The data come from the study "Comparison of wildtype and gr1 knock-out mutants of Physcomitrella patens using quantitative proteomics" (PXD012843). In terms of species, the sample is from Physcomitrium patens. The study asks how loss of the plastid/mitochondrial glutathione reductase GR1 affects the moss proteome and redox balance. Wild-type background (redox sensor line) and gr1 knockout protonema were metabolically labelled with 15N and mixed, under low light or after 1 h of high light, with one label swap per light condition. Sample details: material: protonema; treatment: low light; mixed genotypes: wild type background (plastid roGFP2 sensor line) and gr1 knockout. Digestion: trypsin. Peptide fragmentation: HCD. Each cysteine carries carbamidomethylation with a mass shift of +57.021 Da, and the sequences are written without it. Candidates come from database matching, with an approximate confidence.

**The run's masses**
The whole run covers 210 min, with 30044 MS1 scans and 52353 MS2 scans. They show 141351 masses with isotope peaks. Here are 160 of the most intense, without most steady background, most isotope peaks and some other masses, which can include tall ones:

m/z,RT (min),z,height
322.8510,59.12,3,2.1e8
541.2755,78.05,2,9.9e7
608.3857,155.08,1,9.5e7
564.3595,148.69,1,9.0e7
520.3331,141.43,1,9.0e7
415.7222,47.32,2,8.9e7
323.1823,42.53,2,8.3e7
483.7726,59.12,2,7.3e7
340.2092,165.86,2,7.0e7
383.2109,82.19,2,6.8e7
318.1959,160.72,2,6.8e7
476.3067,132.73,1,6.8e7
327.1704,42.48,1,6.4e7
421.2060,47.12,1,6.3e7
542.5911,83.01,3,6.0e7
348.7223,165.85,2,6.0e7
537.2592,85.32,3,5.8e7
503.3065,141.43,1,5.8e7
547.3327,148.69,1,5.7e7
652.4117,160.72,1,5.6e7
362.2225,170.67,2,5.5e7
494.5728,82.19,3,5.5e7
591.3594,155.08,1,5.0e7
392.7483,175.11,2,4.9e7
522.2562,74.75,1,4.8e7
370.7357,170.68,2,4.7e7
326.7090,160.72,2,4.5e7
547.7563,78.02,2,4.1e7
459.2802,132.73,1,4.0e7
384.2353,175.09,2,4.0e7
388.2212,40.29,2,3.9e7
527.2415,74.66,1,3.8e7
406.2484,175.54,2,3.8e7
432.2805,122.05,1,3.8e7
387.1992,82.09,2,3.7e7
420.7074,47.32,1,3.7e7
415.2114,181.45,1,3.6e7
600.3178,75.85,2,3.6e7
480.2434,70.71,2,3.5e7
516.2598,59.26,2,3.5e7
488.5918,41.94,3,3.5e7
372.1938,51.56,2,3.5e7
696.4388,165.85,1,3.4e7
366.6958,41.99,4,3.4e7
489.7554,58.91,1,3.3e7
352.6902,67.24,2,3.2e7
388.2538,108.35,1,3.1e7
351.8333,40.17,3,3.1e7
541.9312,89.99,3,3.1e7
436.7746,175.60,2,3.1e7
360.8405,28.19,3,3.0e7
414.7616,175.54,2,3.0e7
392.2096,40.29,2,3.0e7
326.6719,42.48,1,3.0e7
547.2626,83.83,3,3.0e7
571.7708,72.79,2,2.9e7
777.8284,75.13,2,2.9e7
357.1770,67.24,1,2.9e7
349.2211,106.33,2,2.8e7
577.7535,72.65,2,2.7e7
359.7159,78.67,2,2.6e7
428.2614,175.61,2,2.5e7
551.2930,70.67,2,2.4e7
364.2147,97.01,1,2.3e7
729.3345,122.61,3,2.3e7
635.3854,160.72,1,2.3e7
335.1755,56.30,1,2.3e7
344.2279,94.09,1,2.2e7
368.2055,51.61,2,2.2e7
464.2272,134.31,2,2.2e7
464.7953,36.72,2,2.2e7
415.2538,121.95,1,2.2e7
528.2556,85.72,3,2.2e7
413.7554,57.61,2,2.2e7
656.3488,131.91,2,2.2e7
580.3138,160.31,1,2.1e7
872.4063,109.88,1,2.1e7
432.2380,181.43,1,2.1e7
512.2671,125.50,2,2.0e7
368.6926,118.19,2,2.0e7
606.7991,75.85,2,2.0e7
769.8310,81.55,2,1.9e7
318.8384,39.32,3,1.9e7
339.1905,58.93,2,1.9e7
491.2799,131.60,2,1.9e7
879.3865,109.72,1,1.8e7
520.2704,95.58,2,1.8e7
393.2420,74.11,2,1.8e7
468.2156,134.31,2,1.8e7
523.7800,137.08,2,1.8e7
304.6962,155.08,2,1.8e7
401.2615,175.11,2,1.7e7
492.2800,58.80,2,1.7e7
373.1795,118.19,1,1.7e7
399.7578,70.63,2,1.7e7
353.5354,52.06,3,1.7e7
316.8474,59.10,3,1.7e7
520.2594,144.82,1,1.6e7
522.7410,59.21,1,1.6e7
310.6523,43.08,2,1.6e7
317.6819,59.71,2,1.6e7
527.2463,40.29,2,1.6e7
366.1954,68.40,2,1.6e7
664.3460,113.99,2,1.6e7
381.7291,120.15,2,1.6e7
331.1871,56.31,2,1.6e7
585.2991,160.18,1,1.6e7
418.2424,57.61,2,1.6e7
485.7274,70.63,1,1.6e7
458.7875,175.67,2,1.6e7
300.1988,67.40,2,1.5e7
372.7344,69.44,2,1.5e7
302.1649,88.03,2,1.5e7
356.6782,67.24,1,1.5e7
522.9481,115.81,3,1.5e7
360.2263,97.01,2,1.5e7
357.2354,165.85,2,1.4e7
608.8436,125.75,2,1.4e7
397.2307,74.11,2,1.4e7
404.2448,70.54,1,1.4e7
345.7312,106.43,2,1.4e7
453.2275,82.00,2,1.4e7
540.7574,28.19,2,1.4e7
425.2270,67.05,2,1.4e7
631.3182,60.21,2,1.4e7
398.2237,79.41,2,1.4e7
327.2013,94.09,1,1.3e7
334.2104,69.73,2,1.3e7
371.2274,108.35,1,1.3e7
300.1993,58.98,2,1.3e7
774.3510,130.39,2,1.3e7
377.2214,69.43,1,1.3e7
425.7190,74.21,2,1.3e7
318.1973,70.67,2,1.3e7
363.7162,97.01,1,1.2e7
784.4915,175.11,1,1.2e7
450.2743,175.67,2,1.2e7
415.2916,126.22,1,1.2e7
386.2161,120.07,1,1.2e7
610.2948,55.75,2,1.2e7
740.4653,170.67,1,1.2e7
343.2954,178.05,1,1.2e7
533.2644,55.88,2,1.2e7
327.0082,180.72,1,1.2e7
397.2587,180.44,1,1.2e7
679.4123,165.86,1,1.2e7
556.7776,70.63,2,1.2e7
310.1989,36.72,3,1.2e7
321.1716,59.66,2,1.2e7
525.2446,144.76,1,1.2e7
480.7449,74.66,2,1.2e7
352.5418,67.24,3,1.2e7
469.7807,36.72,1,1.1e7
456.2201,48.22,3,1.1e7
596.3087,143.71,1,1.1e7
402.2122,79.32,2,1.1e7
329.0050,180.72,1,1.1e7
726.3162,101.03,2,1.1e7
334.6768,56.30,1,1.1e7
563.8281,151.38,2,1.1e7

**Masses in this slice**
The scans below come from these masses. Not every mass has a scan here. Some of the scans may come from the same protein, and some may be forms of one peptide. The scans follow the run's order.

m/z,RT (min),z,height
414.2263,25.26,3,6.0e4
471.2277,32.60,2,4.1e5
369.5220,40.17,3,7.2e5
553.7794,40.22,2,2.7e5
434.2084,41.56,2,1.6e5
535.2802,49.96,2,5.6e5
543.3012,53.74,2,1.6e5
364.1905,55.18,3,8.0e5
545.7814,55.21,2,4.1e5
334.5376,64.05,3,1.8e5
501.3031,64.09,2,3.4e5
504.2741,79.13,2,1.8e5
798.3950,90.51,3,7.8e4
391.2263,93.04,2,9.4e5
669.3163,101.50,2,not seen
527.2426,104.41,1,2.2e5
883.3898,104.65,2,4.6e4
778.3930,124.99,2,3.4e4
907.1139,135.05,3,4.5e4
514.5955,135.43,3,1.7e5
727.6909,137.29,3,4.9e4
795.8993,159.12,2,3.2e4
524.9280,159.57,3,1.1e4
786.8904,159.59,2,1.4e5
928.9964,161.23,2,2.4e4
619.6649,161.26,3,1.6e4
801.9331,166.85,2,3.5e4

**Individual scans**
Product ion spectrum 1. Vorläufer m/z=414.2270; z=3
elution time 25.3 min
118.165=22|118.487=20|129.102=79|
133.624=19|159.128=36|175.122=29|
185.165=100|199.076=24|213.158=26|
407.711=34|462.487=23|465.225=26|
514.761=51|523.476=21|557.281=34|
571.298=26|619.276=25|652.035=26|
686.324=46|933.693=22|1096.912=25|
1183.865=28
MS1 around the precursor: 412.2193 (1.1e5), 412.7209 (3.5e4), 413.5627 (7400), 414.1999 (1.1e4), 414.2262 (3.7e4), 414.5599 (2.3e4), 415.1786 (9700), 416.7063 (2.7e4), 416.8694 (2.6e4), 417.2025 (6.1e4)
Matched peaks:
175.122	y1+
557.281	y5+
686.324	y6+
407.711	y7++
465.225	y8++
514.761	y9++
571.298	y10++
213.158	b2+
185.165	a2+
Peptide call: VIVDKETGHSR
Estimated probability: 99%

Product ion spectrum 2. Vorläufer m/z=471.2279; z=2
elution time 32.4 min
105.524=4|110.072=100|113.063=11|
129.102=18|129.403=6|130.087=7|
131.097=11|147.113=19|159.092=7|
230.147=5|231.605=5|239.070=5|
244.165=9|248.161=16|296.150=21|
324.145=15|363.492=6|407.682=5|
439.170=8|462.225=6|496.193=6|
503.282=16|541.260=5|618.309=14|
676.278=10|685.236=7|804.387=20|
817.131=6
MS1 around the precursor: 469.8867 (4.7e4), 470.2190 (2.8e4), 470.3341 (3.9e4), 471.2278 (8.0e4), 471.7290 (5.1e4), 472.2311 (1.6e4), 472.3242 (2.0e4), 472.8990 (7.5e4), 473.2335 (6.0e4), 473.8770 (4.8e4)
Matched peaks:
147.113	y1+
248.161	y2+
503.282	y5+
618.309	y6+
804.387	y7+
324.145	b2+
439.170	b3+
496.193	b4+
129.102	y1-H2O+
130.087	y1-NH3+
230.147	y2-H2O+
676.278	b6-H2O+
296.150	a2+
462.225	parent-H2O++
110.072	imm. H
159.092	imm. W
Peptide call: HWDGPTTK
Estimated probability: 99%

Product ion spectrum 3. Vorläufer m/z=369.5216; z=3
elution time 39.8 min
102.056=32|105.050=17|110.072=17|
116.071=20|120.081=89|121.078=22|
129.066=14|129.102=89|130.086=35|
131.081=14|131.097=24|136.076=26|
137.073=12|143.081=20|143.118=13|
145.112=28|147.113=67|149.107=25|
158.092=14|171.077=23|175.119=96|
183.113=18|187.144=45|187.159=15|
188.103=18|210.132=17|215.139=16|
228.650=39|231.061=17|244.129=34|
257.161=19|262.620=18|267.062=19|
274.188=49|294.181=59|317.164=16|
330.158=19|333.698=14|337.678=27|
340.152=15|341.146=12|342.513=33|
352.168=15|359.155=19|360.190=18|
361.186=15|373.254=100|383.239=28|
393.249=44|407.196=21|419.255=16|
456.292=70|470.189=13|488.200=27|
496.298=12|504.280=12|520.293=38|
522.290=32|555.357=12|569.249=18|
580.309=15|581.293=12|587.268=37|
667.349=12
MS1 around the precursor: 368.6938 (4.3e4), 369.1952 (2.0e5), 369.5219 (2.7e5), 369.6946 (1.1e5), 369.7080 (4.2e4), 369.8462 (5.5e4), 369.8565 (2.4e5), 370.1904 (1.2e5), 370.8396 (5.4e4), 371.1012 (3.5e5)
Matched peaks:
175.119	y1+
274.188	y2+
373.254	y3+
520.293	y4+
244.129	b2+
359.155	b3+
488.200	b4+
587.268	b5+
158.092	y1-NH3+
257.161	y2-NH3+
456.292	y4-CH4SO+
341.146	b3-H2O+
171.077	b3-H2O++
470.189	b4-H2O+
569.249	b5-H2O+
102.056	imm. E
Peptide call: KDDEVM[Oxidation]VVR
Estimated probability: 99%

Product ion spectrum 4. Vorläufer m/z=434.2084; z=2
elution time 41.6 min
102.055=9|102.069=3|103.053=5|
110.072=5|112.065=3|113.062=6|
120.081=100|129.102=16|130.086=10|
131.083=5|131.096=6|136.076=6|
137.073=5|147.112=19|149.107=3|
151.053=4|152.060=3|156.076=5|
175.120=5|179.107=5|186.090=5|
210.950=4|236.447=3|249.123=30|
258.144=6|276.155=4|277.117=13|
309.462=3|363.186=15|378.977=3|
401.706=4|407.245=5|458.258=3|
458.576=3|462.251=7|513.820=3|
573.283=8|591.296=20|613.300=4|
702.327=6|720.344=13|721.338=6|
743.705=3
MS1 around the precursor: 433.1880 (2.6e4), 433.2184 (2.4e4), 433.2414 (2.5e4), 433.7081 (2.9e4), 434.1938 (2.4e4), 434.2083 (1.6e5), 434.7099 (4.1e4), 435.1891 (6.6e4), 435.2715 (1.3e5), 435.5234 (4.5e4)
Matched peaks:
147.112	y1+
276.155	y2+
363.186	y3+
462.251	y4+
591.296	y5+
720.344	y6+
277.117	b2+
129.102	y1-H2O+
130.086	y1-NH3+
258.144	y2-H2O+
573.283	y5-H2O+
702.327	y6-H2O+
249.123	a2+
102.055	imm. E
120.081	imm. F
Peptide call: FEEVSEK
Estimated probability: 99%

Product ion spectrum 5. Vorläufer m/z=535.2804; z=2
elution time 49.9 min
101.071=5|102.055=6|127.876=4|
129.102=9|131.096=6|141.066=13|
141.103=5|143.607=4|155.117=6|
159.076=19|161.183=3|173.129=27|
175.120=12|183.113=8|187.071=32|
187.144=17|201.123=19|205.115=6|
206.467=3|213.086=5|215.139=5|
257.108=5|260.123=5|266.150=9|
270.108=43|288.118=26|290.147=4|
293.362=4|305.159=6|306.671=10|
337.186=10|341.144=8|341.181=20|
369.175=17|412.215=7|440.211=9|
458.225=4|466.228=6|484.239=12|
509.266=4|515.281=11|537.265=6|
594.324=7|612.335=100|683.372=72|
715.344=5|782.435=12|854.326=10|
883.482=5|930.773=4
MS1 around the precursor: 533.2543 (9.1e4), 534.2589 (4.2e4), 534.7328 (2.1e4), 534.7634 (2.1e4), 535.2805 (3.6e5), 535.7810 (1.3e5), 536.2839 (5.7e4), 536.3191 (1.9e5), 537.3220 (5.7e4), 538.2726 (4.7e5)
Matched peaks:
515.281	y5+
612.335	y6+
306.671	y6++
683.372	y7+
782.435	y8+
883.482	y9+
187.071	b2+
288.118	b3+
458.225	b5+
129.102	y1-H2O+
594.324	y6-H2O+
270.108	b3-H2O+
369.175	b4-H2O+
440.211	b5-H2O+
537.265	b6-H2O+
159.076	a2+
260.123	a3+
173.129	internal TV-CO
183.113	internal TV-H2O
201.123	internal TV
266.150	internal APP
337.186	internal APPA
466.228	internal PPAAE
102.055	imm. E
Peptide call: GETVAPPAAEK
Estimated probability: 99%

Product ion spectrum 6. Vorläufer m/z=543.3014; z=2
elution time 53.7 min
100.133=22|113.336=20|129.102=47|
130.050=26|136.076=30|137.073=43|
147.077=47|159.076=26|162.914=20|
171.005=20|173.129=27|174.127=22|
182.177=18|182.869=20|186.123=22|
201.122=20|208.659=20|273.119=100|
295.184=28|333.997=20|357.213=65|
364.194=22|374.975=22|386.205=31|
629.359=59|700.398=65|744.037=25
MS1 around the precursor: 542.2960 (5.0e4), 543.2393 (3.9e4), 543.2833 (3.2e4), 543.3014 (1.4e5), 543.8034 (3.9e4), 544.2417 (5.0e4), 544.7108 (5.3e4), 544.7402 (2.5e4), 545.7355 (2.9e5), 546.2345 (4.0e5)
Matched peaks:
147.077	y1+
357.213	y3+
629.359	y6+
700.398	y7+
159.076	b2+
273.119	b3+
386.205	b4+
130.050	y1-NH3+
186.123	internal GK
Peptide call: TGNLASGKPIQ
Estimated probability: 99%

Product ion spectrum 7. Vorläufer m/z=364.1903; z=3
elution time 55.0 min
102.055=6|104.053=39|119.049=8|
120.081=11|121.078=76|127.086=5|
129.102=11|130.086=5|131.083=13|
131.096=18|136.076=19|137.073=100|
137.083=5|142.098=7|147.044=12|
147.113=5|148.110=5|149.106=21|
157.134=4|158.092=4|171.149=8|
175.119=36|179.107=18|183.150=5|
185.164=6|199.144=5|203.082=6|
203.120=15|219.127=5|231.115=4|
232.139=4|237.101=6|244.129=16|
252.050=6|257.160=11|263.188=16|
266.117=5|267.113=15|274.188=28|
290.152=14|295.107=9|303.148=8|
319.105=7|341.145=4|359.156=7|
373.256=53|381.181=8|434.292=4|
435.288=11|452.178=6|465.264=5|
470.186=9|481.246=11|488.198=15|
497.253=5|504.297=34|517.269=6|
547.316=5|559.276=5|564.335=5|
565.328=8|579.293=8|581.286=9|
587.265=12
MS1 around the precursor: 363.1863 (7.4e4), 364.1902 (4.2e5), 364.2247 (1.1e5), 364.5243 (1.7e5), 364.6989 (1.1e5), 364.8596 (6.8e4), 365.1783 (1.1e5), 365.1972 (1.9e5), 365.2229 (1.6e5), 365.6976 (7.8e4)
Against scan 3, this peptide measures about 15.99 Da lighter. Shared peaks include that scan's b2+, b3+, b4+, b5+, y1+, y2+ and y3+. Shifted by that mass: that scan's y4+ to 504.297.
Matched peaks:
175.119	y1+
274.188	y2+
373.256	y3+
504.297	y4+
244.129	b2+
359.156	b3+
488.198	b4+
587.265	b5+
158.092	y1-NH3+
257.160	y2-NH3+
341.145	b3-H2O+
470.186	b4-H2O+
559.276	a5+
102.055	imm. E
104.053	imm. M
Peptide call: KDDEVMVVR
Estimated probability: 99%

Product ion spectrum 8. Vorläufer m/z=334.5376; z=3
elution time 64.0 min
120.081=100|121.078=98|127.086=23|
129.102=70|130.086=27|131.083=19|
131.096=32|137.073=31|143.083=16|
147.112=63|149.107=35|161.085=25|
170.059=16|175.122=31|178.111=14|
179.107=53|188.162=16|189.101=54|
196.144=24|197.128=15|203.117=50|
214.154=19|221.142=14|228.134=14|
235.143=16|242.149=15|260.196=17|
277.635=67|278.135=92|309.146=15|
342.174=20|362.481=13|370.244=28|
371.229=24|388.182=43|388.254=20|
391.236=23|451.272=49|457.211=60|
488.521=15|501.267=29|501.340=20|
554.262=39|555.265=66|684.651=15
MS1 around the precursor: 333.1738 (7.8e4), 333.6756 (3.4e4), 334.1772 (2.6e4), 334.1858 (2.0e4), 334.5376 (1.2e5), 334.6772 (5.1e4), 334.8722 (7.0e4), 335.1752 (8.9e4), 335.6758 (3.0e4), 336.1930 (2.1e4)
Matched peaks:
147.112	y1+
260.196	y2+
388.254	y3+
501.340	y4+
388.182	b4+
501.267	b5+
129.102	y1-H2O+
130.086	y1-NH3+
370.244	y3-H2O+
371.229	y3-NH3+
Peptide call: KGSDLIQIK
Estimated probability: 95%

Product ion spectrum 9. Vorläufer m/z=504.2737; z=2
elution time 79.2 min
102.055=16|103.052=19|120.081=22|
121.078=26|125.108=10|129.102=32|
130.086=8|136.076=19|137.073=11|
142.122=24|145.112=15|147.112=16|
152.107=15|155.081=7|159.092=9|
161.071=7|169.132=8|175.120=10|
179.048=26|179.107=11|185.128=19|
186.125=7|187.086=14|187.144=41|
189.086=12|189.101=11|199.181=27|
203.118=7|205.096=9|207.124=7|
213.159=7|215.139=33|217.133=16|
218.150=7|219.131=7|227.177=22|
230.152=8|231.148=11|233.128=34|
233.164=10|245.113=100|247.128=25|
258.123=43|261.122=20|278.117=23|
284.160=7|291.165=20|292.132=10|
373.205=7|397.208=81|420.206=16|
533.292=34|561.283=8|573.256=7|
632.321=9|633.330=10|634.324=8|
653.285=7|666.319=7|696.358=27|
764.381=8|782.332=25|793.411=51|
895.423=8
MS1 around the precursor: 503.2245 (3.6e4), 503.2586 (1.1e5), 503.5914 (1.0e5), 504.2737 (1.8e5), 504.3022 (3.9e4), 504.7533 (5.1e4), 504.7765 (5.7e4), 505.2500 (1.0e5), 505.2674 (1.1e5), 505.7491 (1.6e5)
Matched peaks:
147.112	y1+
291.165	y3+
420.206	y4+
533.292	y5+
696.358	y6+
793.411	y7+
397.208	y7++
215.139	b2+
129.102	y1-H2O+
130.086	y1-NH3+
186.125	y2-H2O+
187.144	a2+
102.055	imm. E
136.076	imm. Y
Peptide call: LTPYLESGK
Estimated probability: 99%

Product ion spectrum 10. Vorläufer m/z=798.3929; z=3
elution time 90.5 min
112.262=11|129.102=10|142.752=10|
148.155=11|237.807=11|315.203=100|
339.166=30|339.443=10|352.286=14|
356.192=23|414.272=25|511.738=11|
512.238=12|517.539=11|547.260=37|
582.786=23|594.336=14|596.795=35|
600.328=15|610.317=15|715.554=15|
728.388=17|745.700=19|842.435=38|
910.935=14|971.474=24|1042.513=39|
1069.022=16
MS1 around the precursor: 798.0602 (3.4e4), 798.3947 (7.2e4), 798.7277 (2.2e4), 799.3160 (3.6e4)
Matched peaks:
315.203	y3+
414.272	y4+
600.328	y6+
728.388	y8+
842.435	y9+
971.474	y10+
1042.513	y11+
1069.022	y22++
129.102	y1-H2O+
356.192	y8-NH3++
610.317	internal PPTDAK
Peptide call: ASPPTDAKPEDAAVAENGAADVPAK at M+1
Estimated probability: 90%

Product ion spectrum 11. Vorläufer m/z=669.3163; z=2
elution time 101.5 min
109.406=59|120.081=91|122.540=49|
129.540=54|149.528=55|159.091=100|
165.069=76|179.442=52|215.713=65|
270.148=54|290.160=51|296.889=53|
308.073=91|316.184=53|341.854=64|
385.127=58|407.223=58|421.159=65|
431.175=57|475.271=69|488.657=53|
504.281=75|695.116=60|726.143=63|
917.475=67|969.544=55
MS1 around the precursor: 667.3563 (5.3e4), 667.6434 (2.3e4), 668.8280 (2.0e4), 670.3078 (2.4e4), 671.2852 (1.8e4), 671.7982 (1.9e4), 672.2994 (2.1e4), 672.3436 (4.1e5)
Matched peaks:
407.223	y3+
504.281	y4+
917.475	y8+
308.073	b2+
421.159	b3+
Peptide call: M[Oxidation]CILGENPPYK
Estimated probability: 90%

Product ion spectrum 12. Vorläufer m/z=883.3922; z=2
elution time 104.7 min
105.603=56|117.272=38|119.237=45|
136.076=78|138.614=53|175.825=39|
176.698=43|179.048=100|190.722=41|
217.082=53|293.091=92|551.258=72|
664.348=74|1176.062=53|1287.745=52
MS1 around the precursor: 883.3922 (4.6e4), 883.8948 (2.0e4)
Matched peaks:
179.048	y1+
293.091	y2+
551.258	b5+
664.348	b6+
217.082	internal ES
136.076	imm. Y
Peptide call: AHDVQIVTESEYTNC
Estimated probability: 90%

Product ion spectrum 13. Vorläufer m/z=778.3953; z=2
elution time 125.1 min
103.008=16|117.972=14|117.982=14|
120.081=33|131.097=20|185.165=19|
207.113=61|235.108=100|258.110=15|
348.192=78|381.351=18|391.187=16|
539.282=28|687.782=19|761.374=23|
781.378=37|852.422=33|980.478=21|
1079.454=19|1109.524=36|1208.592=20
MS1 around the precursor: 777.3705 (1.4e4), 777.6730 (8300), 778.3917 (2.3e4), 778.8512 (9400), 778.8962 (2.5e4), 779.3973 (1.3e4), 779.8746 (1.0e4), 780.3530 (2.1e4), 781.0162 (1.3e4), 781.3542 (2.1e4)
Matched peaks:
539.282	y5+
781.378	y8+
852.422	y9+
980.478	y10+
1109.524	y11+
1208.592	y12+
235.108	b2+
348.192	b3+
207.113	a2+
258.110	internal EQ
120.081	imm. F
Peptide call: SFLVEQAGGQSFTGK
Estimated probability: 99%

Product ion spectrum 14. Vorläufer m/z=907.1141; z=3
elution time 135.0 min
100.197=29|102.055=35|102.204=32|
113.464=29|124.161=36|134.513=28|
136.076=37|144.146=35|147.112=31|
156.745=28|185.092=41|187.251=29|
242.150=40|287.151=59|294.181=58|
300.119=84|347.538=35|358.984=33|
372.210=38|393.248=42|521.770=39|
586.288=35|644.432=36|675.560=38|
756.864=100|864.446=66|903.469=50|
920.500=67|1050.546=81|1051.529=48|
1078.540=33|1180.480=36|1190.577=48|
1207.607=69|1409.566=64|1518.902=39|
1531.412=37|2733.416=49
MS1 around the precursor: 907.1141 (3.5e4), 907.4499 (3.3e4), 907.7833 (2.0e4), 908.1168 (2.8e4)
Matched peaks:
147.112	y1+
294.181	y2+
393.248	y3+
864.446	y7+
1050.546	y9+
756.864	y13++
242.150	b2+
920.500	b8+
1207.607	b11+
903.469	b8-NH3+
1190.577	b11-NH3+
185.092	internal PS
300.119	internal PSD
102.055	imm. E
136.076	imm. Y
Peptide call: QLISHQNVGTEPSDYSVEQDVVFK
Estimated probability: 90%

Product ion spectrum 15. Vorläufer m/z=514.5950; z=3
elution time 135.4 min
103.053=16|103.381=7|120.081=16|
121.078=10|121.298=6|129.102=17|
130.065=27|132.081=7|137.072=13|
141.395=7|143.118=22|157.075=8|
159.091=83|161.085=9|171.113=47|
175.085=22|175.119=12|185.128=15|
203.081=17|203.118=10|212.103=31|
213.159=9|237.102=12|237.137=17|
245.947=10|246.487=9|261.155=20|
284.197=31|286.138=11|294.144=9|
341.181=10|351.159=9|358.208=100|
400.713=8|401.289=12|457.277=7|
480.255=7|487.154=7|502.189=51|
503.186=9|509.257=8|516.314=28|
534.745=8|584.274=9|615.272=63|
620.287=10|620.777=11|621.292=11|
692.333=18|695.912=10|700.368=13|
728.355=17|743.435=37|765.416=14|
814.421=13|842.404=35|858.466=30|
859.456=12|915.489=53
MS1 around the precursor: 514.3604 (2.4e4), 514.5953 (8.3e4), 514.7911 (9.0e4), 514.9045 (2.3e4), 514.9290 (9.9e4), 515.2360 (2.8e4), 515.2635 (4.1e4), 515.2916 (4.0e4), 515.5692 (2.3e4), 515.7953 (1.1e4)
Matched peaks:
261.155	y2+
358.208	y3+
457.277	y4+
700.368	y6+
814.421	y7+
502.189	b4+
615.272	b5+
728.355	b6+
842.404	b7+
129.102	y1-H2O+
341.181	y3-NH3+
534.745	b9-NH3++
584.274	b10-NH3++
159.091	imm. W
Peptide call: DRDDILNWGVPNK
Estimated probability: 99%

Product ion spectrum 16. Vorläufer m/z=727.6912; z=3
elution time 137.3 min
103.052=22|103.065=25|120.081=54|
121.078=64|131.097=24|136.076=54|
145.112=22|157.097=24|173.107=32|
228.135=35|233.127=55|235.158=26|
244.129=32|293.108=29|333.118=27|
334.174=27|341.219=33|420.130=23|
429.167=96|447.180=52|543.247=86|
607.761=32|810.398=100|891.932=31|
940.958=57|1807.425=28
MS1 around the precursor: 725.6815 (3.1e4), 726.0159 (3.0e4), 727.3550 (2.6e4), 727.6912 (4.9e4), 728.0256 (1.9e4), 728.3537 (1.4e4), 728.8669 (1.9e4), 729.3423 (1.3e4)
Matched peaks:
810.398	y14++
891.932	y15++
157.097	b2+
244.129	b3+
543.247	b6-H2O+
120.081	imm. F
136.076	imm. Y
Peptide call: VGSGPYPTELFGEEGDELRK at M+1
Estimated probability: 60%

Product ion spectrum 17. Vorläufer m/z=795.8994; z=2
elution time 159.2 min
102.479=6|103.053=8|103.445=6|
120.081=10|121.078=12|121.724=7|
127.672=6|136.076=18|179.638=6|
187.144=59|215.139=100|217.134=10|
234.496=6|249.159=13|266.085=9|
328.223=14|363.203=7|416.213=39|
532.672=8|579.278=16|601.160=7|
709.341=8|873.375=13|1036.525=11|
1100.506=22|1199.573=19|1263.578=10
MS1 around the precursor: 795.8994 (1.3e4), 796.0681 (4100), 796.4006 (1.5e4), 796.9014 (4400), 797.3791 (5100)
Matched peaks:
416.213	y4+
579.278	y5+
873.375	y7+
1100.506	y10+
1263.578	y11+
215.139	b2+
328.223	b3+
1199.573	y11-CH4SO+
187.144	a2+
120.081	imm. F
136.076	imm. Y
Peptide call: TLLYGGIFM[Oxidation]YPGDK
Estimated probability: 90%

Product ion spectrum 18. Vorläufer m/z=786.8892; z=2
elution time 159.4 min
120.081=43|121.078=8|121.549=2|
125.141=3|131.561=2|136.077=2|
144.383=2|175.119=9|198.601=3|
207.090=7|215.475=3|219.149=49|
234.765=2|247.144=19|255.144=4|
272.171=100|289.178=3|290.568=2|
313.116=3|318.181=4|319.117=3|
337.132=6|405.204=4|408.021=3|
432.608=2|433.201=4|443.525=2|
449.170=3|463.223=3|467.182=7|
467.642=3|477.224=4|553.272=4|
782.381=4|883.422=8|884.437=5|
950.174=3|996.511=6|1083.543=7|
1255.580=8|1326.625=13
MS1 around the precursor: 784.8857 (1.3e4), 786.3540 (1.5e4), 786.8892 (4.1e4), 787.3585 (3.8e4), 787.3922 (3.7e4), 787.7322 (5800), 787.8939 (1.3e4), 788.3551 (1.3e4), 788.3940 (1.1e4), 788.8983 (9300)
Matched peaks:
175.119	y1+
272.171	y2+
782.381	y6+
883.422	y7+
996.511	y8+
1083.543	y9+
1255.580	y11+
1326.625	y12+
247.144	b2+
318.181	b3+
255.144	y2-NH3+
219.149	a2+
120.081	imm. F
Peptide call: FVAGDSLTFTFDPR
Estimated probability: 99%

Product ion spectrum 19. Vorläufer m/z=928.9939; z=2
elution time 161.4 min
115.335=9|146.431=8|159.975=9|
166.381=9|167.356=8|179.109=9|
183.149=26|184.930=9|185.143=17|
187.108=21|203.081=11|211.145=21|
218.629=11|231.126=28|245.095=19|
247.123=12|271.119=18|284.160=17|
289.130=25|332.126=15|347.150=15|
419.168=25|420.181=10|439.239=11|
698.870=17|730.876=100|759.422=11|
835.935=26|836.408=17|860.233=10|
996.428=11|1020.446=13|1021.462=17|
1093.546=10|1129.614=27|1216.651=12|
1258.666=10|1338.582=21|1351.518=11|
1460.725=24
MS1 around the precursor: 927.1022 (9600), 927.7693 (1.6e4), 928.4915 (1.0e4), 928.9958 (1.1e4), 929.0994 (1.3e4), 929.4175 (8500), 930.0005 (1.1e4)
Matched peaks:
1129.614	y11+
1216.651	y12+
1460.725	y14+
730.876	y14++
835.935	y16++
187.108	b2+
284.160	b3+
698.870	y14-CH4SO++
332.126	internal PM[Oxidation]S
Peptide call: SVPLPM[Oxidation]SPLESLASSAVR
Estimated probability: 90%

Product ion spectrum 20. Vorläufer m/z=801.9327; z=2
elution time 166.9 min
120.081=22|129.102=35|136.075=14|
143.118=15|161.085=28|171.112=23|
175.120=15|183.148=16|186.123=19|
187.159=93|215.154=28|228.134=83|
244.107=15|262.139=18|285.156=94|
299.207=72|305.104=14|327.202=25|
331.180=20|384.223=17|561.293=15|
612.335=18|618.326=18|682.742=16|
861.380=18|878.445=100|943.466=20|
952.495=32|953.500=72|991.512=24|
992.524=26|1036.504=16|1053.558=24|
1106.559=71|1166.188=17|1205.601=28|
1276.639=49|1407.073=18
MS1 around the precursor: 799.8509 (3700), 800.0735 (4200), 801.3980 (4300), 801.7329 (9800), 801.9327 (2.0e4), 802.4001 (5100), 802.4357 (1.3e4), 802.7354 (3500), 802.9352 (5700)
Matched peaks:
262.139	y2+
561.293	y4+
618.326	y5+
878.445	y7+
991.512	y8+
1106.559	y9+
1205.601	y10+
1276.639	y11+
171.112	b2+
228.134	b3+
327.202	b4+
612.335	b7+
129.102	y1-H2O+
143.118	a2+
299.207	a4+
244.107	internal GW
285.156	internal GGVA
136.075	imm. Y
992.524	y8+ 13C
Peptide call: IGGVAVDLPYGWIDK
Estimated probability: 99%

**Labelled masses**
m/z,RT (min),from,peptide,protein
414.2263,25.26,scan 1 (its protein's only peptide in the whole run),VIVDKETGHSR,Glycine-rich RNA-binding protein (A0A2K1J2M9) (rests on one peptide)
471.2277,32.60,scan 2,HWDGPTTK,"Fructose-1,6-bisphosphatase, cytosolic (A9TZF5)"
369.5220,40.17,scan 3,KDDEVM[Oxidation]VVR,KOW domain-containing protein (A0A2K1JYK7)
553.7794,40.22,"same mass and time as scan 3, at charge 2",KDDEVM[Oxidation]VVR,KOW domain-containing protein (A0A2K1JYK7)
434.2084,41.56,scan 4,FEEVSEK,Enoyl reductase (ER) domain-containing protein (A0A2K1KCY1)
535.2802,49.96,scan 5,GETVAPPAAEK,EF1Bgamma4
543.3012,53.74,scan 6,TGNLASGKPIQ,Pyruvate kinase (A0A2K1I9U4)
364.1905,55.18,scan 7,KDDEVMVVR,KOW domain-containing protein (A0A2K1JYK7)
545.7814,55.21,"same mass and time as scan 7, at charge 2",KDDEVMVVR,KOW domain-containing protein (A0A2K1JYK7)
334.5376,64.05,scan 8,KGSDLIQIK,Pyruvate kinase (A0A2K1I9U4)
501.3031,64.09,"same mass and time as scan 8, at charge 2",KGSDLIQIK,Pyruvate kinase (A0A2K1I9U4)
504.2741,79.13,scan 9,LTPYLESGK,Enoyl reductase (ER) domain-containing protein (A0A2K1KCY1)
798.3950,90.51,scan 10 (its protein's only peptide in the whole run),ASPPTDAKPEDAAVAENGAADVPAK at M+1,Heat shock 70 kDa protein 14 (A9S113) (rests on one peptide)
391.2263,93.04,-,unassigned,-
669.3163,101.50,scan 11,M[Oxidation]CILGENPPYK,EF1Bgamma4
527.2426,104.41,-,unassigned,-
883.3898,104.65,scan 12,AHDVQIVTESEYTNC,Phytocyanin domain-containing protein (A0A7I4CP28)
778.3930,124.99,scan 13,SFLVEQAGGQSFTGK,"Fructose-1,6-bisphosphatase, cytosolic (A9TZF5)"
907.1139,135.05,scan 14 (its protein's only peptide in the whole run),QLISHQNVGTEPSDYSVEQDVVFK,atp8 (rests on one peptide)
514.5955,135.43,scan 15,DRDDILNWGVPNK,Pyruvate kinase (A0A2K1I9U4)
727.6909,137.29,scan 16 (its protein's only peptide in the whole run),VGSGPYPTELFGEEGDELRK at M+1 (uncertain),"PURA2, if the peptide is right (rests on one peptide)"
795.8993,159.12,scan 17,TLLYGGIFM[Oxidation]YPGDK,"Fructose-1,6-bisphosphatase, cytosolic (A9TZF5)"
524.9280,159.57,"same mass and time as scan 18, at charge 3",FVAGDSLTFTFDPR,Phytocyanin domain-containing protein (A0A7I4CP28)
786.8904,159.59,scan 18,FVAGDSLTFTFDPR,Phytocyanin domain-containing protein (A0A7I4CP28)
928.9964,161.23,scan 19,SVPLPM[Oxidation]SPLESLASSAVR,Pyruvate kinase (A0A2K1I9U4)
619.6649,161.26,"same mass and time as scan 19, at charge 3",SVPLPM[Oxidation]SPLESLASSAVR,Pyruvate kinase (A0A2K1I9U4)
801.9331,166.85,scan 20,IGGVAVDLPYGWIDK,ndhH

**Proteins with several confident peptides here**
- Scans 2, 13 and 17: 3 peptides of Fructose-1,6-bisphosphatase, cytosolic (LOC112290176, A9TZF5). These scans cover residues 221-228, 258-271 and 288-302 of its 339 residues.
- Scans 4 and 9: 2 peptides of Enoyl reductase (ER) domain-containing protein (LOC112285054, A0A2K1KCY1). These scans cover residues 314-320 and 370-378 of its 416 residues.
- Scans 5 and 11: 2 peptides of EF1Bgamma class glutathione S-transferase (EF1Bgamma4, A9T682). These scans cover residues 219-229 and 354-364 of its 428 residues.
- Scans 6, 8, 15 and 19: 4 peptides of Pyruvate kinase (PHYPA_031193, A0A2K1I9U4). These scans cover residues 95-105, 197-209, 220-228 and 374-391 of its 526 residues.
- Scans 12 and 18: 2 peptides of Phytocyanin domain-containing protein (LOC112277590, A0A7I4CP28). These scans cover residues 74-102 of its 296 residues.